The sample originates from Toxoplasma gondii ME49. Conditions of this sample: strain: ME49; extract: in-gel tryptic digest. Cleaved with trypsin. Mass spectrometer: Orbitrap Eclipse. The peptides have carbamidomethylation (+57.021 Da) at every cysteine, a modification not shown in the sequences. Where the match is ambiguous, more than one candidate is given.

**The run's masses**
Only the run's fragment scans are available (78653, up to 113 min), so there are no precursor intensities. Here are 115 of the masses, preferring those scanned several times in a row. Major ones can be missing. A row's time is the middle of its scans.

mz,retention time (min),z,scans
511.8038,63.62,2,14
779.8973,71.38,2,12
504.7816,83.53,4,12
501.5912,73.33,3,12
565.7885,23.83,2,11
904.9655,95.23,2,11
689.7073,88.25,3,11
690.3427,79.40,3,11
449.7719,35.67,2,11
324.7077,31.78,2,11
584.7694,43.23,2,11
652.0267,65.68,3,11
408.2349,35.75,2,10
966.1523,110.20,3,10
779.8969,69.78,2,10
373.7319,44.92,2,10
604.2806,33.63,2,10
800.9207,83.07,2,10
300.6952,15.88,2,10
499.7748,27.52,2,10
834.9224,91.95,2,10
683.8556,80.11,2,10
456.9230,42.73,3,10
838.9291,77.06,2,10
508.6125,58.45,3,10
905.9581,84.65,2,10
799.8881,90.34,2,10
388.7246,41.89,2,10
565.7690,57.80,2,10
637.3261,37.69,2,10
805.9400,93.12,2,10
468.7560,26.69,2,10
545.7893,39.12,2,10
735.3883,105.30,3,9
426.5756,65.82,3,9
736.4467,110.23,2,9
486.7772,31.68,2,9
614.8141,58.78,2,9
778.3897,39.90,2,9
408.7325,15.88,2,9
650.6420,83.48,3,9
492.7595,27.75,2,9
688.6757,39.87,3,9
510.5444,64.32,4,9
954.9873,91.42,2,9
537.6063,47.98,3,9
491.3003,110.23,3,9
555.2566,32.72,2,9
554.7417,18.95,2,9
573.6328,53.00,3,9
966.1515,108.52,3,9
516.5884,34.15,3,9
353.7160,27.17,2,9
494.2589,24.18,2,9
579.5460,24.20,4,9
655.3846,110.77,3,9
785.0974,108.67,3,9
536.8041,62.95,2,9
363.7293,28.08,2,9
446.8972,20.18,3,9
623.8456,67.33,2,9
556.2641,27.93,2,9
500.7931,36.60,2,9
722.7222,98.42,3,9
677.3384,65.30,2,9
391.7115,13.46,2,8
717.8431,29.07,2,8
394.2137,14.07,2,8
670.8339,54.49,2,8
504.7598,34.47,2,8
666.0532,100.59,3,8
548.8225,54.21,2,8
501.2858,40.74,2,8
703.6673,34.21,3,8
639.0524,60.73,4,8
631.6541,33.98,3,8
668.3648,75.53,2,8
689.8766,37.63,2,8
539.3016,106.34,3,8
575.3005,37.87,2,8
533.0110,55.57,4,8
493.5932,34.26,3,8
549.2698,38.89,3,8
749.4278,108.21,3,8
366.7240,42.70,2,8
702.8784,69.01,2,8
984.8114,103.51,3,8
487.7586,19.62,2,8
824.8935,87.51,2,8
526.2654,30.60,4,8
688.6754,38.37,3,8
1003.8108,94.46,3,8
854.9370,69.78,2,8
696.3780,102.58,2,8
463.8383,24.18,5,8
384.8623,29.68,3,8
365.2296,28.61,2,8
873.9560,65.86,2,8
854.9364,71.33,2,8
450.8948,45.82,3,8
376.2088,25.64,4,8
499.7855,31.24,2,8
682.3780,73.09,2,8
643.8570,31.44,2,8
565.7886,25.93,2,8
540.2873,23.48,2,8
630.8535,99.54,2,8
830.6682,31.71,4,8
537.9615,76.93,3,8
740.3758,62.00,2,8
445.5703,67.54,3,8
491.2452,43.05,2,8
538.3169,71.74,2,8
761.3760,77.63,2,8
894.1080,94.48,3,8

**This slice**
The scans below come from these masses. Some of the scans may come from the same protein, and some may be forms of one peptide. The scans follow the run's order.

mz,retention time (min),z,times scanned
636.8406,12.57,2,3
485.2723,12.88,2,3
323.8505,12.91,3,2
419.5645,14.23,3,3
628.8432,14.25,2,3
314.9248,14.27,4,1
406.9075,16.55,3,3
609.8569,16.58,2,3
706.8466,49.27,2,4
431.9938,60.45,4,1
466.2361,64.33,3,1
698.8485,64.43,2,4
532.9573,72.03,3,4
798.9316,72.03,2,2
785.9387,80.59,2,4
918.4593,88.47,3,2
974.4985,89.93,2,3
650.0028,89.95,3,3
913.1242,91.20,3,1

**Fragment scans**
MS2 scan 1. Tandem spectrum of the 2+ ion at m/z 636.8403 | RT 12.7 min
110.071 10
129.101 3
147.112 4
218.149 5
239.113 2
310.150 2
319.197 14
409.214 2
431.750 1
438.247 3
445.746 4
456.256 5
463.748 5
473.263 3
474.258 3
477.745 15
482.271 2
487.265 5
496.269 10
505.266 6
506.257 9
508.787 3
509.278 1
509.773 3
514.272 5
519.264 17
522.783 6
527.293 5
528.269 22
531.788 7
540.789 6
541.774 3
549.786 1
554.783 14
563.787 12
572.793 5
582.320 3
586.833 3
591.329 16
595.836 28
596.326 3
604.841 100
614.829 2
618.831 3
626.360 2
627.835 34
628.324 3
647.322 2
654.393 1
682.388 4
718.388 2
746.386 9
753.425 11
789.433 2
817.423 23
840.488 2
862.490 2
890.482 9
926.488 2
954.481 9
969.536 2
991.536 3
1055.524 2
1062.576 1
Explained peaks: 147.112 [y_1]; 218.149 [y_2]; 319.197 [y_3]; 456.256 [y_4]; 527.293 [y_5]; 626.360 [y_6]; 840.488 [y_8]; 969.536 [y_9]; 647.322 [b_5]; 746.386 [b_6]; 817.423 [b_7]; 409.214 [b_7++]; 954.481 [b_8]; 477.745 [b_8++]; 1055.524 [b_9]; 528.269 [b_9++]; 563.787 [b_10++]; 129.101 [y_1-H2O]; 438.247 [y_4-H2O]; 509.278 [y_5-H2O]; 682.388 [b_6-CH4SO]; 753.425 [b_7-CH4SO]; 890.482 [b_8-CH4SO]; 991.536 [b_9-CH4SO]; 519.264 [b_9-H2O++]; 554.783 [b_10-H2O++]; 718.388 [a_6]; 789.433 [a_7]; 926.488 [a_8]; 604.841 [precursor-CH4SO++]; 627.835 [precursor-H2O++]; 628.324 [precursor-NH3++]; 239.113 [int. HT]; 310.150 [int. AHT]; 110.071 [imm(H)]
Peptide matches:
* M[Oxidation]RETLVAHTAK, probability 99%

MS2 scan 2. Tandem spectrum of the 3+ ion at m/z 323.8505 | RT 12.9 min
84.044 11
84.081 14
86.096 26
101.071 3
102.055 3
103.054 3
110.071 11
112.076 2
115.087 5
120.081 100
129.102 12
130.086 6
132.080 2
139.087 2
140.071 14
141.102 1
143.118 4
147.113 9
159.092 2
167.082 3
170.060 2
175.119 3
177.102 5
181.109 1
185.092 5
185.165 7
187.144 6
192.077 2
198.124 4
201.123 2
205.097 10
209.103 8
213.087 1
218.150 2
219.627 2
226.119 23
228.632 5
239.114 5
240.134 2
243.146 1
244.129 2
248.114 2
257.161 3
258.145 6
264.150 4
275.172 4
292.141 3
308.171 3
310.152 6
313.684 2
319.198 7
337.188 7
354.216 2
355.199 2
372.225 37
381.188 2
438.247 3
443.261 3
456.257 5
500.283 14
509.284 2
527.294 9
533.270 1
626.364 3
Against scan 1, this peptide measures about 303.14 Da lighter. Shared peaks include that scan's y_1, y_2, y_3, y_4, y_5 and y_6.
Explained peaks: 147.113 [y_1]; 218.150 [y_2]; 319.198 [y_3]; 456.257 [y_4]; 228.632 [y_4++]; 527.294 [y_5]; 264.150 [y_5++]; 626.364 [y_6]; 313.684 [y_6++]; 129.102 [y_1-H2O]; 130.086 [y_1-NH3]; 201.123 [y_2-NH3]; 438.247 [y_4-H2O]; 219.627 [y_4-H2O++]; 509.284 [y_5-H2O]; 213.087 [b_2-H2O]; 102.055 [a_1]; 292.141 [int. AHT-H2O]; 308.171 [int. VAH]; 310.152 [int. AHT]; 381.188 [int. AHTA]; 84.044 [imm(E-H2O)]; 84.081 [imm(K-NH3)]; 86.096 [imm(L/I)]; 110.071 [imm(H)]
Peptide matches:
* ETLVAHTAK, probability 99%

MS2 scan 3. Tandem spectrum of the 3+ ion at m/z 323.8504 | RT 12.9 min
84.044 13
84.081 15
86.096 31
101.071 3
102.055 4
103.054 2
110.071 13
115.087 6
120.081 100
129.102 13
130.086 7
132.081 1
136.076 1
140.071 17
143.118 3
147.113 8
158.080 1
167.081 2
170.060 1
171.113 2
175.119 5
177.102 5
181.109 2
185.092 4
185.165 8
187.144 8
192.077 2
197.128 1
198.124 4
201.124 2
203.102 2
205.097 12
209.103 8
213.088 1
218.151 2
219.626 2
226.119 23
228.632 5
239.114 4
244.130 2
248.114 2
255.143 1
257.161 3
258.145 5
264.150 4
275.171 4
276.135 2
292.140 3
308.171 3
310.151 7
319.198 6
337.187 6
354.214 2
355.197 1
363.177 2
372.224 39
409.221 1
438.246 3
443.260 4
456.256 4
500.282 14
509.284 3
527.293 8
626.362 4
Same precursor as scan 2 and at about the same time. Shared peaks include scan 2's y_1, y_2, y_3, y_4, y_4++, y_5, y_5++ and y_6.
Explained peaks: 147.113 [y_1]; 218.151 [y_2]; 319.198 [y_3]; 456.256 [y_4]; 228.632 [y_4++]; 527.293 [y_5]; 264.150 [y_5++]; 626.362 [y_6]; 129.102 [y_1-H2O]; 130.086 [y_1-NH3]; 201.124 [y_2-NH3]; 438.246 [y_4-H2O]; 219.626 [y_4-H2O++]; 509.284 [y_5-H2O]; 255.143 [y_5-H2O++]; 213.088 [b_2-H2O]; 102.055 [a_1]; 203.102 [a_2]; 292.140 [int. AHT-H2O]; 308.171 [int. VAH]; 310.151 [int. AHT]; 409.221 [int. VAHT]; 84.044 [imm(E-H2O)]; 84.081 [imm(K-NH3)]; 86.096 [imm(L/I)]; 110.071 [imm(H)]
Peptide matches:
* ETLVAHTAK, probability 99%

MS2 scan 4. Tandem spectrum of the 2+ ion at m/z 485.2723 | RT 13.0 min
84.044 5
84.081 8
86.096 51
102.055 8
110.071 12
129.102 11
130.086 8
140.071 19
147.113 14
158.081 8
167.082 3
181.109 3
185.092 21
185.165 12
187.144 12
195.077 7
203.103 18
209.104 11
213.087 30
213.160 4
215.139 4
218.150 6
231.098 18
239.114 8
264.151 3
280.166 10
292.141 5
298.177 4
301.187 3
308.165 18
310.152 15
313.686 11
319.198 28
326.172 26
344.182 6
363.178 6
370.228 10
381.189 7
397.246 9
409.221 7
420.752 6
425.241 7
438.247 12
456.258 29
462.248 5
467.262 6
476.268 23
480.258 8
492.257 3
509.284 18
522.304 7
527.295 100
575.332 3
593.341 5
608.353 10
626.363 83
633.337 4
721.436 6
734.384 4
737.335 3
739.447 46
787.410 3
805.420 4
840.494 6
The same neutral mass as scan 2, at another charge and at about the same time. Recurring here: that scan's y_1, y_2, y_3, y_4, y_5, y_5++, y_6 and y_6++.
Explained peaks: 147.113 [y_1]; 218.150 [y_2]; 319.198 [y_3]; 456.258 [y_4]; 527.295 [y_5]; 264.151 [y_5++]; 626.363 [y_6]; 313.686 [y_6++]; 739.447 [y_7]; 370.228 [y_7++]; 840.494 [y_8]; 420.752 [y_8++]; 231.098 [b_2]; 344.182 [b_3]; 129.102 [y_1-H2O]; 130.086 [y_1-NH3]; 301.187 [y_3-H2O]; 438.247 [y_4-H2O]; 509.284 [y_5-H2O]; 608.353 [y_6-H2O]; 721.436 [y_7-H2O]; 213.087 [b_2-H2O]; 425.241 [b_4-H2O]; 633.337 [b_6-H2O]; 734.384 [b_7-H2O]; 805.420 [b_8-H2O]; 102.055 [a_1]; 203.103 [a_2]; 476.268 [precursor-H2O++]; 181.109 [int. AH-CO]; 185.165 [int. LV-CO]; 187.144 [int. TL-CO]; 209.104 [int. AH]; 213.160 [int. LV]; 215.139 [int. TL]; 239.114 [int. HT]; 292.141 [int. AHT-H2O]; 310.152 [int. AHT]; 381.189 [int. AHTA]; 409.221 [int. VAHT]; 84.044 [imm(E-H2O)]; 84.081 [imm(K-NH3)]; 86.096 [imm(L/I)]; 110.071 [imm(H)]
Peptide matches:
* ETLVAHTAK, probability 99%

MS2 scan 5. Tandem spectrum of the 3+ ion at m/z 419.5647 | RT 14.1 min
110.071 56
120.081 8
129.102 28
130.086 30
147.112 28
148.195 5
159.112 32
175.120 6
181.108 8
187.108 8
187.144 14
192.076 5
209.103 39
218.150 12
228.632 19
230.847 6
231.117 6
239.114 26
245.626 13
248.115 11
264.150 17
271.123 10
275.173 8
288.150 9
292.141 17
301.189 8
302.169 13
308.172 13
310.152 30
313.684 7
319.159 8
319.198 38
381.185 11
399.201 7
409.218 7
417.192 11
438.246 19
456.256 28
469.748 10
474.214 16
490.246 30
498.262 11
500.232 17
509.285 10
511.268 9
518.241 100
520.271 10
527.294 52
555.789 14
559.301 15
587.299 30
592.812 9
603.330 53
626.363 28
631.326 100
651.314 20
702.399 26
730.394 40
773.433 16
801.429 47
Against scan 1, this peptide measures about 15.99 Da lighter. Recurring here: that scan's y_1, y_2, y_3, y_4, y_5 and y_6. Moved by the same mass, divided by the ion's charge: scan 1's b_5 to 631.326, b_6 to 730.394, b_7 to 801.429, b_8++ to 469.748, b_9++ to 520.271.
Explained peaks: 147.112 [y_1]; 218.150 [y_2]; 319.198 [y_3]; 456.256 [y_4]; 228.632 [y_4++]; 527.294 [y_5]; 264.150 [y_5++]; 626.363 [y_6]; 313.684 [y_6++]; 288.150 [b_2]; 417.192 [b_3]; 518.241 [b_4]; 631.326 [b_5]; 730.394 [b_6]; 801.429 [b_7]; 469.748 [b_8++]; 520.271 [b_9++]; 555.789 [b_10++]; 129.102 [y_1-H2O]; 130.086 [y_1-NH3]; 301.189 [y_3-H2O]; 302.169 [y_3-NH3]; 438.246 [y_4-H2O]; 509.285 [y_5-H2O]; 271.123 [b_2-NH3]; 500.232 [b_4-H2O]; 511.268 [b_9-H2O++]; 490.246 [a_4]; 603.330 [a_5]; 702.399 [a_6]; 773.433 [a_7]; 181.108 [int. AH-CO]; 209.103 [int. AH]; 239.114 [int. HT]; 292.141 [int. AHT-H2O]; 308.172 [int. VAH]; 310.152 [int. AHT]; 409.218 [int. VAHT]; 110.071 [imm(H)]
Peptide matches:
* MRETLVAHTAK, probability 99%

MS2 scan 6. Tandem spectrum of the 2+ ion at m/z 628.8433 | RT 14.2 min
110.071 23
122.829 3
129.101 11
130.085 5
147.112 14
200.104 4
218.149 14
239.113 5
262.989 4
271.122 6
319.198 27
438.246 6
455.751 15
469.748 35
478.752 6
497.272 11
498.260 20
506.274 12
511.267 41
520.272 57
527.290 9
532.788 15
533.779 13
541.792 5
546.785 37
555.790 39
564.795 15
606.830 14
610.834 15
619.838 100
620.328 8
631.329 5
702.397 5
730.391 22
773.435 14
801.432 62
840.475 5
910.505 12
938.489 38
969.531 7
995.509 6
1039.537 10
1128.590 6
The same neutral mass as scan 5, at another charge and at about the same time. The peaks in common include that scan's b_7, b_8++, b_9++, b_10++, y_1, y_2, y_3 and y_5.
Explained peaks: 147.112 [y_1]; 218.149 [y_2]; 319.198 [y_3]; 527.290 [y_5]; 969.531 [y_9]; 631.329 [b_5]; 730.391 [b_6]; 801.432 [b_7]; 938.489 [b_8]; 469.748 [b_8++]; 1039.537 [b_9]; 520.272 [b_9++]; 555.790 [b_10++]; 129.101 [y_1-H2O]; 130.085 [y_1-NH3]; 438.246 [y_4-H2O]; 271.122 [b_2-NH3]; 511.267 [b_9-H2O++]; 546.785 [b_10-H2O++]; 702.397 [a_6]; 773.435 [a_7]; 619.838 [precursor-H2O++]; 620.328 [precursor-NH3++]; 239.113 [int. HT]; 110.071 [imm(H)]
Peptide matches:
* MRETLVAHTAK, probability 99%

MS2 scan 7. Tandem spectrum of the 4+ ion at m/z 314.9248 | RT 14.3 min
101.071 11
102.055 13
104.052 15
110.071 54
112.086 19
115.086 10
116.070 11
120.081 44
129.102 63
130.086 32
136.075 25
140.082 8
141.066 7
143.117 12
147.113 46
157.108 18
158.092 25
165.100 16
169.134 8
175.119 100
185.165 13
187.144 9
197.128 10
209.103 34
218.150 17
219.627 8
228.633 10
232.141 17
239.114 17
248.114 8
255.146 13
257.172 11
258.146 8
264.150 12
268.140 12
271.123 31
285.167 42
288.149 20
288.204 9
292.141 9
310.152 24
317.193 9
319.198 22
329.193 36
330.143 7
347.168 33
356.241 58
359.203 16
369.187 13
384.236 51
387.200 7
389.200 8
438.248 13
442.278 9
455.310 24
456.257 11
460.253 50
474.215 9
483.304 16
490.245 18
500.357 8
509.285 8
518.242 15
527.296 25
The same neutral mass as scan 6, in a different charge state and at about the same time. The peaks in common include that scan's y_1, y_2, y_3 and y_5.
Explained peaks: 147.113 [y_1]; 218.150 [y_2]; 319.198 [y_3]; 456.257 [y_4]; 228.633 [y_4++]; 527.296 [y_5]; 264.150 [y_5++]; 288.149 [b_2]; 209.103 [b_3++]; 518.242 [b_4]; 129.102 [y_1-H2O]; 130.086 [y_1-NH3]; 438.248 [y_4-H2O]; 219.627 [y_4-H2O++]; 509.285 [y_5-H2O]; 255.146 [y_5-H2O++]; 271.123 [b_2-NH3]; 389.200 [a_3]; 490.245 [a_4]; 292.141 [int. AHT-H2O]; 310.152 [int. AHT]; 369.187 [int. RET-H2O]; 387.200 [int. RET]; 102.055 [imm(E)]; 104.052 [imm(M)]; 110.071 [imm(H)]; 112.086 [imm(R-NH3)]
Peptide matches:
* MRETLVAHTAK, probability 99%

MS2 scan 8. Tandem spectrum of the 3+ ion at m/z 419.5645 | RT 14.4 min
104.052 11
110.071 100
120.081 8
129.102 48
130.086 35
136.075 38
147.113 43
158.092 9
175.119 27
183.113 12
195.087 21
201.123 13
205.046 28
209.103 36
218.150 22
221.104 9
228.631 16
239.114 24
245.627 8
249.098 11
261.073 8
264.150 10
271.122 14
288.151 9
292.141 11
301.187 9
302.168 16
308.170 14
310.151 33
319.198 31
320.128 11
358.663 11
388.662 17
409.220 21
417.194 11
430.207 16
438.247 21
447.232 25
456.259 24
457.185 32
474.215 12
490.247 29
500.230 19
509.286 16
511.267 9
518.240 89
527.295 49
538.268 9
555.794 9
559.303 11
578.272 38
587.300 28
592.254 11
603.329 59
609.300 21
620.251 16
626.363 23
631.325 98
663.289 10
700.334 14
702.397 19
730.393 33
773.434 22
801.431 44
The same neutral mass as scan 6, at another charge and at about the same time. Recurring here: that scan's b_5, b_6, b_7, b_10++, y_1, y_2, y_3 and y_5.
Explained peaks: 147.113 [y_1]; 218.150 [y_2]; 319.198 [y_3]; 456.259 [y_4]; 228.631 [y_4++]; 527.295 [y_5]; 264.150 [y_5++]; 626.363 [y_6]; 288.151 [b_2]; 417.194 [b_3]; 209.103 [b_3++]; 518.240 [b_4]; 631.325 [b_5]; 730.393 [b_6]; 801.431 [b_7]; 555.794 [b_10++]; 129.102 [y_1-H2O]; 130.086 [y_1-NH3]; 201.123 [y_2-NH3]; 301.187 [y_3-H2O]; 302.168 [y_3-NH3]; 438.247 [y_4-H2O]; 509.286 [y_5-H2O]; 271.122 [b_2-NH3]; 500.230 [b_4-H2O]; 511.267 [b_9-H2O++]; 490.247 [a_4]; 603.329 [a_5]; 702.397 [a_6]; 773.434 [a_7]; 221.104 [int. HT-H2O]; 239.114 [int. HT]; 292.141 [int. AHT-H2O]; 308.170 [int. VAH]; 310.151 [int. AHT]; 409.220 [int. VAHT]; 104.052 [imm(M)]; 110.071 [imm(H)]
Peptide matches:
* MRETLVAHTAK, probability 99%

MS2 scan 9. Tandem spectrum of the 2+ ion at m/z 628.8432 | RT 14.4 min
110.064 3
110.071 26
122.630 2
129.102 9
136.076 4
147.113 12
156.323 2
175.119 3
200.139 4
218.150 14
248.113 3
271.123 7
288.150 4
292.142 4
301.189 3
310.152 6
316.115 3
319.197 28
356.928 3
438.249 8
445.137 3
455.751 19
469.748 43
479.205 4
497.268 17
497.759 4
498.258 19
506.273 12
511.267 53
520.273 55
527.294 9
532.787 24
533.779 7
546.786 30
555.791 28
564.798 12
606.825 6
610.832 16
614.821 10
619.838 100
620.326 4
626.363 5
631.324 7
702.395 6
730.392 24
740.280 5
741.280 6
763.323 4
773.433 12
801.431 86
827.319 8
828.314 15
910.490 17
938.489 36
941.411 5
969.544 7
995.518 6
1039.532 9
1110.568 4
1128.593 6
The same neutral mass as scan 8, in a different charge state and at about the same time. The peaks in common include scan 8's b_6, b_7, b_10++, y_1, y_2, y_3, y_5 and y_6.
Explained peaks: 147.113 [y_1]; 218.150 [y_2]; 319.197 [y_3]; 527.294 [y_5]; 626.363 [y_6]; 969.544 [y_9]; 288.150 [b_2]; 631.324 [b_5]; 730.392 [b_6]; 801.431 [b_7]; 938.489 [b_8]; 469.748 [b_8++]; 1039.532 [b_9]; 520.273 [b_9++]; 1110.568 [b_10]; 555.791 [b_10++]; 129.102 [y_1-H2O]; 200.139 [y_2-H2O]; 301.189 [y_3-H2O]; 438.249 [y_4-H2O]; 271.123 [b_2-NH3]; 511.267 [b_9-H2O++]; 546.786 [b_10-H2O++]; 702.395 [a_6]; 773.433 [a_7]; 910.490 [a_8]; 619.838 [precursor-H2O++]; 620.326 [precursor-NH3++]; 292.142 [int. AHT-H2O]; 310.152 [int. AHT]; 110.071 [imm(H)]
Peptide matches:
* MRETLVAHTAK, probability 99%

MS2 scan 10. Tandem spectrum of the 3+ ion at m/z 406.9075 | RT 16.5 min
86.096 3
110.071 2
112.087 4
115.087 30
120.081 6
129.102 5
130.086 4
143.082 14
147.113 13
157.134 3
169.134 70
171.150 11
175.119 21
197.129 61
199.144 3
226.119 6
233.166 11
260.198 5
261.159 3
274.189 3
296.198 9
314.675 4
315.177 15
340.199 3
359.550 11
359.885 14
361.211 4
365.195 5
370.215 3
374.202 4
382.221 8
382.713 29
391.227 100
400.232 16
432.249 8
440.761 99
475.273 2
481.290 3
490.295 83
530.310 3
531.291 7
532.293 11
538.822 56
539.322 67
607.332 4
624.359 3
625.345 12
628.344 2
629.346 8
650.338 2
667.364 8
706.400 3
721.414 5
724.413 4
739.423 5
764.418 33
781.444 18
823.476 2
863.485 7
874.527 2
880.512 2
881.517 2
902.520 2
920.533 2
Explained peaks: 175.119 [y_1]; 400.232 [y_3]; 781.444 [y_6]; 391.227 [y_6++]; 880.512 [y_7]; 440.761 [y_7++]; 490.295 [y_8++]; 538.822 [y_9++]; 359.550 [y_9+++]; 143.082 [b_2]; 382.221 [y_3-H2O]; 667.364 [y_5-NH3]; 764.418 [y_6-NH3]; 382.713 [y_6-NH3++]; 863.485 [y_7-NH3]; 432.249 [y_7-NH3++]; 530.310 [y_9-NH3++]; 115.087 [a_2]; 169.134 [int. PV-CO]; 171.150 [int. VV-CO]; 197.129 [int. PV]; 199.144 [int. VV]; 226.119 [int. PQ]; 296.198 [int. PVV]; 481.290 [int. VPQR]; 607.332 [int. PQRPQ]; 112.087 [imm(R-NH3)]; 359.885 [y_9+++ M+1]; 539.322 [y_9++ M+1]; 881.517 [y_7 M+1]
Peptide matches:
* AAPVVPQRPQR, probability 99%

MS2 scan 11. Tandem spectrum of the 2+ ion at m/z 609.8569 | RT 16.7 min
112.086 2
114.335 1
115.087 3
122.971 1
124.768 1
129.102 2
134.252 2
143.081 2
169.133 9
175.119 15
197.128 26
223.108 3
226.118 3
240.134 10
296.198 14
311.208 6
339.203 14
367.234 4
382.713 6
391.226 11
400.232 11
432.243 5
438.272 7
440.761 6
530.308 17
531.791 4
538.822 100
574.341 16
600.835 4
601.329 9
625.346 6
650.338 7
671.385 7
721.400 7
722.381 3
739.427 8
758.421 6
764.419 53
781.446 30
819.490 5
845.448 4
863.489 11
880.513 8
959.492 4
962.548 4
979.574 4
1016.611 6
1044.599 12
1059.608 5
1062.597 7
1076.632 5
The same neutral mass as scan 10, at another charge and at about the same time. Shared peaks include that scan's b_2, y_1, y_3, y_6, y_6++, y_7, y_7++ and y_9++.
Explained peaks: 175.119 [y_1]; 400.232 [y_3]; 781.446 [y_6]; 391.226 [y_6++]; 880.513 [y_7]; 440.761 [y_7++]; 979.574 [y_8]; 1076.632 [y_9]; 538.822 [y_9++]; 574.341 [y_10++]; 143.081 [b_2]; 240.134 [b_3]; 339.203 [b_4]; 438.272 [b_5]; 819.490 [b_8]; 1044.599 [b_10]; 764.419 [y_6-NH3]; 382.713 [y_6-NH3++]; 863.489 [y_7-NH3]; 432.243 [y_7-NH3++]; 962.548 [y_8-NH3]; 1059.608 [y_9-NH3]; 530.308 [y_9-NH3++]; 115.087 [a_2]; 311.208 [a_4]; 169.133 [int. PV-CO]; 197.128 [int. PV]; 226.118 [int. PQ]; 296.198 [int. PVV]; 367.234 [int. APVV]; 112.086 [imm(R-NH3)]
Peptide matches:
* AAPVVPQRPQR, probability 99%

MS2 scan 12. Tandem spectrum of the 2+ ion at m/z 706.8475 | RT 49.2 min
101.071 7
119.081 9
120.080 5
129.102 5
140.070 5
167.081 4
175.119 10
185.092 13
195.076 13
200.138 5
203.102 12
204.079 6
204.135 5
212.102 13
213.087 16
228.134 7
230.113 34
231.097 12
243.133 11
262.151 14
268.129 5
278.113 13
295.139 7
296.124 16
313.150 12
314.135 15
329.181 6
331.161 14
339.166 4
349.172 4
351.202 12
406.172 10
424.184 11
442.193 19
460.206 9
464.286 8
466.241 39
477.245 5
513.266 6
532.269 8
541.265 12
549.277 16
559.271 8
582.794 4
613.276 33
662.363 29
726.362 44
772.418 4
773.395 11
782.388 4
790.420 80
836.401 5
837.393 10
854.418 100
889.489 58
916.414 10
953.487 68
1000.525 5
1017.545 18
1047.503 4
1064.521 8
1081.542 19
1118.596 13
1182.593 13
Explained peaks: 175.119 [y_1]; 262.151 [y_2]; 466.241 [y_4]; 613.276 [y_5]; 726.362 [y_6]; 854.418 [y_7]; 953.487 [y_8]; 477.245 [y_8++]; 1081.542 [y_9]; 1182.593 [y_10]; 231.097 [b_2]; 460.206 [b_4]; 559.271 [b_5]; 549.277 [y_5-CH4SO]; 662.363 [y_6-CH4SO]; 790.420 [y_7-CH4SO]; 836.401 [y_7-H2O]; 837.393 [y_7-NH3]; 889.489 [y_8-CH4SO]; 1017.545 [y_9-CH4SO]; 1064.521 [y_9-NH3]; 532.269 [y_9-H2O++]; 1118.596 [y_10-CH4SO]; 582.794 [y_10-H2O++]; 213.087 [b_2-H2O]; 314.135 [b_3-H2O]; 442.193 [b_4-H2O]; 541.265 [b_5-H2O]; 203.102 [a_2]; 200.138 [int. QV-CO]; 212.102 [int. TQ-H2O]; 228.134 [int. QV]; 230.113 [int. TQ]; 313.150 [int. TTQ-H2O]; 329.181 [int. TQV]; 331.161 [int. TTQ]; 101.071 [imm(Q)]; 120.080 [imm(F)]
Peptide matches:
* ETTQVQLM[Oxidation]GFSR, probability 99%

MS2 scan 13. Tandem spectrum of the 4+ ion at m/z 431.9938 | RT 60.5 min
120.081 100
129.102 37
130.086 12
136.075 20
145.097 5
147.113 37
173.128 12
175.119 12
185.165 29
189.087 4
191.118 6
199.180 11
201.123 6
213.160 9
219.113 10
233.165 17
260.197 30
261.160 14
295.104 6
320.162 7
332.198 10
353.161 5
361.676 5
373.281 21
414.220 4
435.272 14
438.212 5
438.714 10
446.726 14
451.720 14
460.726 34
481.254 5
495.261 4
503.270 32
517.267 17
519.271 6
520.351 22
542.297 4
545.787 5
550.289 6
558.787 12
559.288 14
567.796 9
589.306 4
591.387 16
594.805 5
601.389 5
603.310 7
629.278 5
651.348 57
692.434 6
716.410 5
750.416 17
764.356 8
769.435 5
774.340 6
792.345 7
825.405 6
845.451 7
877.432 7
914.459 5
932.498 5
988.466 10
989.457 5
Explained peaks: 147.113 [y_1]; 260.197 [y_2]; 373.281 [y_3]; 520.351 [y_4]; 591.387 [y_5]; 692.434 [y_6]; 361.676 [b_5++]; 460.726 [b_7++]; 517.267 [b_8++]; 567.796 [b_9++]; 603.310 [b_10++]; 129.102 [y_1-H2O]; 130.086 [y_1-NH3]; 353.161 [b_5-NH3++]; 451.720 [b_7-H2O++]; 558.787 [b_9-H2O++]; 191.118 [int. AF-CO]; 219.113 [int. AF]; 233.165 [int. FL-CO]; 261.160 [int. FL]; 320.162 [int. TAF]; 332.198 [int. AFL]; 120.081 [imm(F)]; 136.075 [imm(Y)]; 559.288 [b_9-H2O++ M+1]
Peptide matches:
* KYNCRPTITAFLIK, probability 99%

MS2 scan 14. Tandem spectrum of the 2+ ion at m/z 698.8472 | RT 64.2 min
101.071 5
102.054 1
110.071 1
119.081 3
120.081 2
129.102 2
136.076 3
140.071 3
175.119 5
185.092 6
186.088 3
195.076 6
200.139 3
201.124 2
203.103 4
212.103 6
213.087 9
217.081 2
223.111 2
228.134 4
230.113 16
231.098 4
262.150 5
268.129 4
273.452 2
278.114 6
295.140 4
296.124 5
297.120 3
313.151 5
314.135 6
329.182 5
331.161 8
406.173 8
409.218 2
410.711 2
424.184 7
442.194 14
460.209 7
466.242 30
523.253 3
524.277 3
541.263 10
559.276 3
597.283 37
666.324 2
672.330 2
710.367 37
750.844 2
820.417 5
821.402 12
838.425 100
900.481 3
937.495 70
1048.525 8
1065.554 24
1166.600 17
Compared with scan 12, this peptide measures about 16.00 Da lighter. The peaks in common include that scan's b_2, b_4, b_5, y_1, y_2 and y_4. Shifted by that mass: that scan's y_5 to 597.283, y_6 to 710.367, y_7 to 838.425, y_8 to 937.495, y_9 to 1065.554.
Explained peaks: 175.119 [y_1]; 262.150 [y_2]; 409.218 [y_3]; 466.242 [y_4]; 597.283 [y_5]; 710.367 [y_6]; 838.425 [y_7]; 937.495 [y_8]; 1065.554 [y_9]; 1166.600 [y_10]; 231.098 [b_2]; 460.209 [b_4]; 559.276 [b_5]; 820.417 [y_7-H2O]; 821.402 [y_7-NH3]; 410.711 [y_7-H2O++]; 1048.525 [y_9-NH3]; 524.277 [y_9-H2O++]; 213.087 [b_2-H2O]; 314.135 [b_3-H2O]; 442.194 [b_4-H2O]; 541.263 [b_5-H2O]; 102.054 [a_1]; 203.103 [a_2]; 200.139 [int. QV-CO]; 212.103 [int. TQ-H2O]; 228.134 [int. QV]; 230.113 [int. TQ]; 313.151 [int. TTQ-H2O]; 329.182 [int. TQV]; 331.161 [int. TTQ]; 101.071 [imm(Q)]; 120.081 [imm(F)]
Peptide matches:
* ETTQVQLMGFSR, probability 99%

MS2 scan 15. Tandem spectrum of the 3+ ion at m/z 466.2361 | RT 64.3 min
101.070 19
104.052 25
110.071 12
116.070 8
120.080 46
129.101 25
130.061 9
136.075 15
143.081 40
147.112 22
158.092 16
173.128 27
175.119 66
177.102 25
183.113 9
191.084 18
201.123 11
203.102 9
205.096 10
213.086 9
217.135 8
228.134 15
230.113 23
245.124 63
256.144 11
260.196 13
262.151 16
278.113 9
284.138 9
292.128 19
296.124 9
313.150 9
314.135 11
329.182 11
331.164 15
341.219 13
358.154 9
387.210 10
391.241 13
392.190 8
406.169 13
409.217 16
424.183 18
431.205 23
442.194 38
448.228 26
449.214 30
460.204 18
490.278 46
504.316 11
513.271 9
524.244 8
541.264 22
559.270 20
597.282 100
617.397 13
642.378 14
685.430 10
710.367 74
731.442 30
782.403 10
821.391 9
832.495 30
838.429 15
The same neutral mass as scan 14, at another charge and at about the same time. Shared peaks include scan 14's b_4, b_5, y_1, y_2, y_3, y_5, y_6 and y_7.
Explained peaks: 175.119 [y_1]; 262.151 [y_2]; 409.217 [y_3]; 597.282 [y_5]; 710.367 [y_6]; 838.429 [y_7]; 460.204 [b_4]; 559.270 [b_5]; 158.092 [y_1-NH3]; 245.124 [y_2-NH3]; 392.190 [y_3-NH3]; 448.228 [y_4-H2O]; 449.214 [y_4-NH3]; 821.391 [y_7-NH3]; 213.086 [b_2-H2O]; 314.135 [b_3-H2O]; 442.194 [b_4-H2O]; 541.264 [b_5-H2O]; 782.403 [b_7-H2O]; 203.102 [a_2]; 177.102 [int. GF-CO]; 205.096 [int. GF]; 228.134 [int. QV]; 230.113 [int. TQ]; 292.128 [int. GFS]; 313.150 [int. TTQ-H2O]; 329.182 [int. TQV]; 331.164 [int. TTQ]; 341.219 [int. VQL]; 101.070 [imm(Q)]; 104.052 [imm(M)]; 120.080 [imm(F)]
Peptide matches:
* ETTQVQLMGFSR, probability 99%

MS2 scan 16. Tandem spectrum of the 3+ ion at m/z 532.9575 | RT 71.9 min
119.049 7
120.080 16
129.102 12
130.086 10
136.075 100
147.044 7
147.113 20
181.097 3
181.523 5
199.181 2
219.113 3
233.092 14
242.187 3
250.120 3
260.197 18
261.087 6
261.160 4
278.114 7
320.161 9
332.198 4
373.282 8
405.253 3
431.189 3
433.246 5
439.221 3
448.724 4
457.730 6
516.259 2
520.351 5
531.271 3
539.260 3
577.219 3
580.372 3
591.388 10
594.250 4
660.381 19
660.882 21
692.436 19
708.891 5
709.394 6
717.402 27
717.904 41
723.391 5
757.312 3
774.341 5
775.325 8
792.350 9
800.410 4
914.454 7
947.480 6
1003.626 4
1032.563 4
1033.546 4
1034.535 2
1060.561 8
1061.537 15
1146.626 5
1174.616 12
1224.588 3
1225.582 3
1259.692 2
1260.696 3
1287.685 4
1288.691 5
Relative to scan 13, this peptide measures about 128.10 Da lighter. Shared peaks include scan 13's y_1, y_2, y_3, y_4, y_5 and y_6. Shifted by that mass, divided by the ion's charge: that scan's b_10++ to 539.260 (b_9++ here).
Explained peaks: 147.113 [y_1]; 260.197 [y_2]; 373.282 [y_3]; 520.351 [y_4]; 591.388 [y_5]; 692.436 [y_6]; 1003.626 [y_9]; 580.372 [y_10++]; 660.381 [y_11++]; 717.402 [y_12++]; 278.114 [b_2]; 594.250 [b_4]; 792.350 [b_6]; 539.260 [b_9++]; 1224.588 [b_10]; 129.102 [y_1-H2O]; 130.086 [y_1-NH3]; 242.187 [y_2-H2O]; 708.891 [y_12-NH3++]; 261.087 [b_2-NH3]; 577.219 [b_4-NH3]; 774.341 [b_6-H2O]; 775.325 [b_6-NH3]; 250.120 [a_2]; 219.113 [int. AF]; 261.160 [int. FL]; 320.161 [int. TAF]; 332.198 [int. AFL]; 433.246 [int. ITAF]; 120.080 [imm(F)]; 136.075 [imm(Y)]; 660.882 [y_11++ M+1]; 709.394 [y_12-NH3++ M+1]; 717.904 [y_12++ M+1]; 1225.582 [b_10 M+1]
Peptide matches:
* YNCRPTITAFLIK, probability 99%

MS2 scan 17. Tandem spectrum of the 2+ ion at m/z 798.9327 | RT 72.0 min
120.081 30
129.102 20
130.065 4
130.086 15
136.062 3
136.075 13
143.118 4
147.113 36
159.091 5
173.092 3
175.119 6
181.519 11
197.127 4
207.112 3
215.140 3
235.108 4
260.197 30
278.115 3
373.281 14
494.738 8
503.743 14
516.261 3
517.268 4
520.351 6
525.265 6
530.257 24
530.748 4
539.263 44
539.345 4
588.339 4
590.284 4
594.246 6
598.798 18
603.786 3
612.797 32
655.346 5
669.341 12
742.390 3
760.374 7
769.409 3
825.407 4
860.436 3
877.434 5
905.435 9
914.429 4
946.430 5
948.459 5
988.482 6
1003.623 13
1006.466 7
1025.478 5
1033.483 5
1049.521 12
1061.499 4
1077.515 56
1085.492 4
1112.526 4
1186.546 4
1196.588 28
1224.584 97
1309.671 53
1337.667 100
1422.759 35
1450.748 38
Same neutral mass as scan 16, at another charge and at about the same time. Shared peaks include scan 16's b_4, b_9++, b_10, y_1, y_2, y_3, y_4 and y_9.
Explained peaks: 147.113 [y_1]; 260.197 [y_2]; 373.281 [y_3]; 520.351 [y_4]; 1003.623 [y_9]; 278.115 [b_2]; 594.246 [b_4]; 905.435 [b_7]; 503.743 [b_8++]; 1077.515 [b_9]; 539.263 [b_9++]; 1224.584 [b_10]; 612.797 [b_10++]; 1337.667 [b_11]; 669.341 [b_11++]; 1450.748 [b_12]; 129.102 [y_1-H2O]; 130.086 [y_1-NH3]; 494.738 [b_8-H2O++]; 530.257 [b_9-H2O++]; 530.748 [b_9-NH3++]; 603.786 [b_10-H2O++]; 877.434 [a_7]; 1049.521 [a_9]; 1196.588 [a_10]; 1309.671 [a_11]; 1422.759 [a_12]; 173.092 [int. TA]; 197.127 [int. TI-H2O]; 215.140 [int. TI]; 120.081 [imm(F)]; 136.075 [imm(Y)]
Peptide matches:
* YNCRPTITAFLIK, probability 99%

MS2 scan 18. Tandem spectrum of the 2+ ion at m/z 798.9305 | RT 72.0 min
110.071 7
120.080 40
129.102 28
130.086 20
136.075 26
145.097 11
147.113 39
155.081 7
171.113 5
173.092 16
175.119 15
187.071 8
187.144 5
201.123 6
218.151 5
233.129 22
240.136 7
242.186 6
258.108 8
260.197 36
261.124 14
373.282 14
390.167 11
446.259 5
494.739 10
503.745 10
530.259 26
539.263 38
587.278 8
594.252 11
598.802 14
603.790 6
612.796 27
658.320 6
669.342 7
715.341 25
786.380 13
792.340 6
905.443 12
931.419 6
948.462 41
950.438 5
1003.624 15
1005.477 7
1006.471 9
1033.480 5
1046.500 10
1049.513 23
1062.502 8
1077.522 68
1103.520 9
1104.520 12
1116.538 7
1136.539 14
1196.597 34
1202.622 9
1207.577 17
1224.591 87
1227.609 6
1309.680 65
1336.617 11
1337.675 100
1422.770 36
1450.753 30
Same neutral mass as scan 16, in a different charge state and at about the same time. The peaks in common include scan 16's b_4, b_6, b_9++, b_10, y_1, y_2, y_3 and y_9.
Explained peaks: 147.113 [y_1]; 260.197 [y_2]; 373.282 [y_3]; 1003.624 [y_9]; 594.252 [b_4]; 792.340 [b_6]; 905.443 [b_7]; 1006.471 [b_8]; 503.745 [b_8++]; 1077.522 [b_9]; 539.263 [b_9++]; 1224.591 [b_10]; 612.796 [b_10++]; 1337.675 [b_11]; 669.342 [b_11++]; 1450.753 [b_12]; 129.102 [y_1-H2O]; 130.086 [y_1-NH3]; 242.186 [y_2-H2O]; 494.739 [b_8-H2O++]; 530.259 [b_9-H2O++]; 1207.577 [b_10-NH3]; 603.790 [b_10-H2O++]; 1196.597 [a_10]; 1309.680 [a_11]; 1422.770 [a_12]; 145.097 [int. TA-CO]; 155.081 [int. TA-H2O]; 173.092 [int. TA]; 120.080 [imm(F)]; 136.075 [imm(Y)]
Peptide matches:
* YNCRPTITAFLIK, probability 99%
Apparently also in the isolation window: GEEGAVLAGSFGGSAGPYAGAGPEER/3 at m/z 798.37, with 175.119 [y_1]; 187.071 [b_2]; 587.278 [y_5]; 658.320 [y_6]; 715.341 [y_7]; 786.380 [y_8]; 1046.500 [y_10]; 1103.520 [y_11]

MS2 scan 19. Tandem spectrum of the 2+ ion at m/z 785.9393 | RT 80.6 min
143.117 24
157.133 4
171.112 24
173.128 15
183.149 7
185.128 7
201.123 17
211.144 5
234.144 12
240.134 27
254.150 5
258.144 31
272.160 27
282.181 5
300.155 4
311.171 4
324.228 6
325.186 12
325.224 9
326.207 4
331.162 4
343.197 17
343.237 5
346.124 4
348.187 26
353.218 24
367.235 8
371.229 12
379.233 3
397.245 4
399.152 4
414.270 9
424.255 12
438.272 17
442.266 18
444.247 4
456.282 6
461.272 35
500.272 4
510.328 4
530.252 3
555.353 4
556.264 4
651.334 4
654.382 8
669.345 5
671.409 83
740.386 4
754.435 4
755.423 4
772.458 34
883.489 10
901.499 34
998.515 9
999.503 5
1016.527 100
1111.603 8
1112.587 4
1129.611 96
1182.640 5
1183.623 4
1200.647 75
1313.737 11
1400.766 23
Explained peaks: 234.144 [y_2]; 348.187 [y_3]; 461.272 [y_4]; 671.409 [y_6]; 772.458 [y_7]; 901.499 [y_8]; 1016.527 [y_9]; 1129.611 [y_10]; 1200.647 [y_11]; 1313.737 [y_12]; 1400.766 [y_13]; 171.112 [b_2]; 258.144 [b_3]; 371.229 [b_4]; 442.266 [b_5]; 555.353 [b_6]; 331.162 [y_3-NH3]; 444.247 [y_4-NH3]; 654.382 [y_6-NH3]; 883.489 [y_8-H2O]; 998.515 [y_9-H2O]; 999.503 [y_9-NH3]; 1111.603 [y_10-H2O]; 1112.587 [y_10-NH3]; 1182.640 [y_11-H2O]; 1183.623 [y_11-NH3]; 240.134 [b_3-H2O]; 353.218 [b_4-H2O]; 424.255 [b_5-H2O]; 143.117 [a_2]; 343.237 [a_4]; 414.270 [a_5]; 157.133 [int. LA-CO]; 173.128 [int. SL-CO]; 183.149 [int. PI-CO]; 185.128 [int. LA]; 201.123 [int. SL]; 211.144 [int. PI]; 254.150 [int. SLA-H2O]; 272.160 [int. SLA]; 300.155 [int. ALD]; 324.228 [int. PIL]; 346.124 [int. DET]; 438.272 [int. PILN]
Peptide matches:
* AVSLALDETPILNSK, probability 99%

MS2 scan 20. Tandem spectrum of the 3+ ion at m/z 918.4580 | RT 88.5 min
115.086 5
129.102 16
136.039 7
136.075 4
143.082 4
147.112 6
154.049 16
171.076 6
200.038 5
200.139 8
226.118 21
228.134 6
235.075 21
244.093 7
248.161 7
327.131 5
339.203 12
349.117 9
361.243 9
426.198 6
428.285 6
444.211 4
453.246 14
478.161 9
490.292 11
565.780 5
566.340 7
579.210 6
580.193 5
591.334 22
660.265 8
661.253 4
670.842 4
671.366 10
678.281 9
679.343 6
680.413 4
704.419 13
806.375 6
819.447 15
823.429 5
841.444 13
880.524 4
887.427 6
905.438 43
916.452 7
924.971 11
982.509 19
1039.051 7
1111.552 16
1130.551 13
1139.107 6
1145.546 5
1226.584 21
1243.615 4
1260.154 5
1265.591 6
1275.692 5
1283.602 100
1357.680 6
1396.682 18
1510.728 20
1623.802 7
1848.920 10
Explained peaks: 147.112 [y_1]; 248.161 [y_2]; 361.243 [y_3]; 490.292 [y_4]; 591.334 [y_5]; 704.419 [y_6]; 819.447 [y_7]; 982.509 [y_8]; 1111.552 [y_9]; 1226.584 [y_10]; 1283.602 [y_11]; 1396.682 [y_12]; 1510.728 [y_13]; 1623.802 [y_14]; 1848.920 [y_16]; 924.971 [y_16++]; 1260.154 [y_22++]; 235.075 [b_2]; 349.117 [b_3]; 478.161 [b_4]; 579.210 [b_5]; 678.281 [b_6]; 806.375 [b_7]; 905.438 [b_8]; 1130.551 [b_10]; 565.780 [b_10++]; 1357.680 [b_12]; 679.343 [b_12++]; 129.102 [y_1-H2O]; 1265.591 [y_11-H2O]; 916.452 [y_16-NH3++]; 171.076 [b_2-CH4SO]; 660.265 [b_6-H2O]; 661.253 [b_6-NH3]; 841.444 [b_8-CH4SO]; 887.427 [b_8-H2O]; 200.139 [int. LN-CO]; 226.118 [int. PQ]; 228.134 [int. LN]; 244.093 [int. NE]; 339.203 [int. PQL]; 428.285 [int. TVKV]; 444.211 [int. NETV]; 453.246 [int. PQLN]; 136.075 [imm(Y)]
Peptide matches:
* SM[Oxidation]NETVKVPQLNIGDEYDITELTK, probability 99%

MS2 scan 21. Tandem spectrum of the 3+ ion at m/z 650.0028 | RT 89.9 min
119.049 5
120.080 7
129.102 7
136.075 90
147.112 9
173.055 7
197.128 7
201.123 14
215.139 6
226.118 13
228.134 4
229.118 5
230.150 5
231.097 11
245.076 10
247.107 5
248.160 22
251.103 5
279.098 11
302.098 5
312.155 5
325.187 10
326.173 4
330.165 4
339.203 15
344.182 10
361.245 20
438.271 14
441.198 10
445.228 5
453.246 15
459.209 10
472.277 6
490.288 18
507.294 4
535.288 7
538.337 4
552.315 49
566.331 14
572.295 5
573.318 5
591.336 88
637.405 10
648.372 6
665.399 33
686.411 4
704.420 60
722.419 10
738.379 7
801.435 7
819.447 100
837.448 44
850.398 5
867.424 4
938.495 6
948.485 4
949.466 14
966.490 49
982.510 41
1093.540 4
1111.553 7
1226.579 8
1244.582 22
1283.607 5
Against scan 20, the neutral mass is about 805.37 Da lighter. Recurring here: that scan's y_4, y_5, y_6, y_7, y_8, y_9, y_10 and y_11. Moved by the same mass: scan 20's b_10 to 325.187 (b_3 here), b_12 to 552.315 (b_5 here).
Explained peaks: 147.112 [y_1]; 248.160 [y_2]; 361.245 [y_3]; 490.288 [y_4]; 591.336 [y_5]; 704.420 [y_6]; 819.447 [y_7]; 982.510 [y_8]; 1111.553 [y_9]; 1226.579 [y_10]; 1283.607 [y_11]; 197.128 [b_2]; 325.187 [b_3]; 438.271 [b_4]; 552.315 [b_5]; 665.399 [b_6]; 722.419 [b_7]; 837.448 [b_8]; 966.490 [b_9]; 1244.582 [b_11]; 129.102 [y_1-H2O]; 230.150 [y_2-H2O]; 472.277 [y_4-H2O]; 686.411 [y_6-H2O]; 801.435 [y_7-H2O]; 1093.540 [y_9-H2O]; 535.288 [b_5-NH3]; 648.372 [b_6-NH3]; 948.485 [b_9-H2O]; 949.466 [b_9-NH3]; 637.405 [a_6]; 938.495 [a_9]; 173.055 [int. GD]; 201.123 [int. DI-CO]; 215.139 [int. IT]; 226.118 [int. PQ]; 228.134 [int. LN]; 229.118 [int. DI]; 231.097 [int. TE]; 245.076 [int. DE]; 251.103 [int. YD-CO]; 279.098 [int. YD]; 302.098 [int. GDE]; 312.155 [int. DIT-H2O]; 326.173 [int. ITE-H2O]; 330.165 [int. DIT]; 339.203 [int. PQL]; 344.182 [int. ITE]; 445.228 [int. TELT]; 453.246 [int. PQLN]; 459.209 [int. DITE]; 566.331 [int. PQLNI]; 136.075 [imm(Y)]
Peptide matches:
* VPQLNIGDEYDITELTK, probability 95%

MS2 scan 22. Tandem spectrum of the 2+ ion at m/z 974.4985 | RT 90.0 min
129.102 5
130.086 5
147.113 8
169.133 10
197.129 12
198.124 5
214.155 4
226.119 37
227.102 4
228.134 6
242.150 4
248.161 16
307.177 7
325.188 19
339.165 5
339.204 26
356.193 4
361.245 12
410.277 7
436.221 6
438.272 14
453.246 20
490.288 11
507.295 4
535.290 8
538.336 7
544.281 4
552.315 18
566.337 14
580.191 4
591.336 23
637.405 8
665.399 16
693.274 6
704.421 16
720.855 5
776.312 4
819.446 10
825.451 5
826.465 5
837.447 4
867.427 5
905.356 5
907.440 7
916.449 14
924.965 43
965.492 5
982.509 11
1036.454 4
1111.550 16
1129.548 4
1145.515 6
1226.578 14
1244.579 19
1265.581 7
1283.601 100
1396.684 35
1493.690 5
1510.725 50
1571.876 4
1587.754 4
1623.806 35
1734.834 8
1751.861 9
The same neutral mass as scan 21, at another charge and at about the same time. The peaks in common include that scan's y_4, y_5, y_6, y_7, y_8, y_9, y_10 and y_11.
Explained peaks: 147.113 [y_1]; 248.161 [y_2]; 361.245 [y_3]; 490.288 [y_4]; 591.336 [y_5]; 704.421 [y_6]; 819.446 [y_7]; 982.509 [y_8]; 1111.550 [y_9]; 1226.578 [y_10]; 1283.601 [y_11]; 1396.684 [y_12]; 1510.725 [y_13]; 1623.806 [y_14]; 1751.861 [y_15]; 924.965 [y_16++]; 197.129 [b_2]; 325.188 [b_3]; 438.272 [b_4]; 552.315 [b_5]; 665.399 [b_6]; 837.447 [b_8]; 1129.548 [b_10]; 1244.579 [b_11]; 1587.754 [b_14]; 129.102 [y_1-H2O]; 130.086 [y_1-NH3]; 1265.581 [y_11-H2O]; 1493.690 [y_13-NH3]; 1734.834 [y_15-NH3]; 867.427 [y_15-H2O++]; 916.449 [y_16-NH3++]; 307.177 [b_3-H2O]; 535.290 [b_5-NH3]; 169.133 [a_2]; 410.277 [a_4]; 637.405 [a_6]; 965.492 [precursor-H2O++]; 198.124 [int. PQ-CO]; 214.155 [int. QL-CO]; 226.119 [int. PQ]; 228.134 [int. LN]; 242.150 [int. QL]; 339.204 [int. PQL]; 356.193 [int. QLN]; 453.246 [int. PQLN]
Peptide matches:
* VPQLNIGDEYDITELTK, probability 99%

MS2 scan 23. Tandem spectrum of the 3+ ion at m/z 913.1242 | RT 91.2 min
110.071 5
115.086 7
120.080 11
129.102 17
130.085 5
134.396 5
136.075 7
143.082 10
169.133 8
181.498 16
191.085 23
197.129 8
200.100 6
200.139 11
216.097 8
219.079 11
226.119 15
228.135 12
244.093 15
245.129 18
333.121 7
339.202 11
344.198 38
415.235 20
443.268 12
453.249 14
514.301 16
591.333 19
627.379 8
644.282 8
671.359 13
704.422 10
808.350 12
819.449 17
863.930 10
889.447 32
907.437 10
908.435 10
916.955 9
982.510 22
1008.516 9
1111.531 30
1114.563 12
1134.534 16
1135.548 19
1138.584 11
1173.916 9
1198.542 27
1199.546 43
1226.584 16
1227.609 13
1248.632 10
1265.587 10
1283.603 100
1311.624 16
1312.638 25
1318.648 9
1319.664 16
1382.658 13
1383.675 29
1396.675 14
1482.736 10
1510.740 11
Compared with scan 20, this peptide measures about 16.00 Da lighter. Shared peaks include that scan's y_6, y_7, y_8, y_9, y_10, y_11, y_12 and y_13. Shifted by that mass: that scan's b_2 to 219.079, b_3 to 333.121, b_8 to 889.447, b_10 to 1114.563.
Explained peaks: 591.333 [y_5]; 704.422 [y_6]; 819.449 [y_7]; 982.510 [y_8]; 1111.531 [y_9]; 1226.584 [y_10]; 1283.603 [y_11]; 1396.675 [y_12]; 1510.740 [y_13]; 1138.584 [y_20++]; 219.079 [b_2]; 333.121 [b_3]; 889.447 [b_8]; 1114.563 [b_10]; 129.102 [y_1-H2O]; 130.085 [y_1-NH3]; 344.198 [y_6-NH3++]; 1265.587 [y_11-H2O]; 644.282 [b_6-H2O]; 191.085 [a_2]; 907.437 [precursor-NH3+++]; 200.139 [int. LN-CO]; 216.097 [int. NE-CO]; 226.119 [int. PQ]; 228.135 [int. LN]; 244.093 [int. NE]; 339.202 [int. PQL]; 453.249 [int. PQLN]; 136.075 [imm(Y)]
Peptide matches:
* SMNETVKVPQLNIGDEYDITELTK, probability 99%
Apparently also in the isolation window: VPFVAISGFVGDNM[Oxidation]VEK/2 at m/z 912.96, with 197.129 [b_2]; 443.268 [b_4]; 514.301 [b_5]; 808.350 [y_7]; 1198.542 [y_11]; 1311.624 [y_12]; 1382.658 [y_13]

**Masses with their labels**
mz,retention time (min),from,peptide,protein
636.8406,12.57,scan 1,M[Oxidation]RETLVAHTAK,Dihydrolipoamide acetyltransferase component of pyruvate dehydrogenase complex (A0A7J6KDQ1)
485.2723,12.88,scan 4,ETLVAHTAK,Dihydrolipoamide acetyltransferase component of pyruvate dehydrogenase complex (A0A7J6KDQ1)
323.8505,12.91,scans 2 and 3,ETLVAHTAK,Dihydrolipoamide acetyltransferase component of pyruvate dehydrogenase complex (A0A7J6KDQ1)
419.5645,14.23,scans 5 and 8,MRETLVAHTAK,Dihydrolipoamide acetyltransferase component of pyruvate dehydrogenase complex (A0A7J6KDQ1)
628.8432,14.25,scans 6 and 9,MRETLVAHTAK,Dihydrolipoamide acetyltransferase component of pyruvate dehydrogenase complex (A0A7J6KDQ1)
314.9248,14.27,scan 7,MRETLVAHTAK,Dihydrolipoamide acetyltransferase component of pyruvate dehydrogenase complex (A0A7J6KDQ1)
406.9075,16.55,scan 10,AAPVVPQRPQR,Dihydrolipoamide acetyltransferase component of pyruvate dehydrogenase complex (A0A7J6KDQ1)
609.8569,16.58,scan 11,AAPVVPQRPQR,Dihydrolipoamide acetyltransferase component of pyruvate dehydrogenase complex (A0A7J6KDQ1)
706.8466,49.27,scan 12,ETTQVQLM[Oxidation]GFSR,Dihydrolipoamide acetyltransferase component of pyruvate dehydrogenase complex (A0A7J6KDQ1)
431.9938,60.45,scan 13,KYNCRPTITAFLIK,Dihydrolipoamide acetyltransferase component of pyruvate dehydrogenase complex (A0A7J6KDQ1)
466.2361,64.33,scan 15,ETTQVQLMGFSR,Dihydrolipoamide acetyltransferase component of pyruvate dehydrogenase complex (A0A7J6KDQ1)
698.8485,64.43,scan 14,ETTQVQLMGFSR,Dihydrolipoamide acetyltransferase component of pyruvate dehydrogenase complex (A0A7J6KDQ1)
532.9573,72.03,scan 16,YNCRPTITAFLIK,Dihydrolipoamide acetyltransferase component of pyruvate dehydrogenase complex (A0A7J6KDQ1)
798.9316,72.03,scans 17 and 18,YNCRPTITAFLIK,Dihydrolipoamide acetyltransferase component of pyruvate dehydrogenase complex (A0A7J6KDQ1)
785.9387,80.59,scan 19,AVSLALDETPILNSK,Dihydrolipoamide acetyltransferase component of pyruvate dehydrogenase complex (A0A7J6KDQ1)
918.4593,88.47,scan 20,SM[Oxidation]NETVKVPQLNIGDEYDITELTK,Dihydrolipoamide acetyltransferase component of pyruvate dehydrogenase complex (A0A7J6KDQ1)
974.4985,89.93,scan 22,VPQLNIGDEYDITELTK,Dihydrolipoamide acetyltransferase component of pyruvate dehydrogenase complex (A0A7J6KDQ1)
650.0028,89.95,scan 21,VPQLNIGDEYDITELTK,Dihydrolipoamide acetyltransferase component of pyruvate dehydrogenase complex (A0A7J6KDQ1)
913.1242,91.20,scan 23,SMNETVKVPQLNIGDEYDITELTK,Dihydrolipoamide acetyltransferase component of pyruvate dehydrogenase complex (A0A7J6KDQ1)

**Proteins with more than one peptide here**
- Scans 1, 2, 3, 4, 5, 6, 7, 8, 9, 10, 11, 12, 13, 14, 15, 16, 17, 18, 19, 20, 21, 22 and 23: 9 peptides of Dihydrolipoamide acetyltransferase component of pyruvate dehydrogenase complex (TGRH88_007270, A0A7J6KDQ1). These scans cover residues 258-280 and 285-348 of its 510 residues.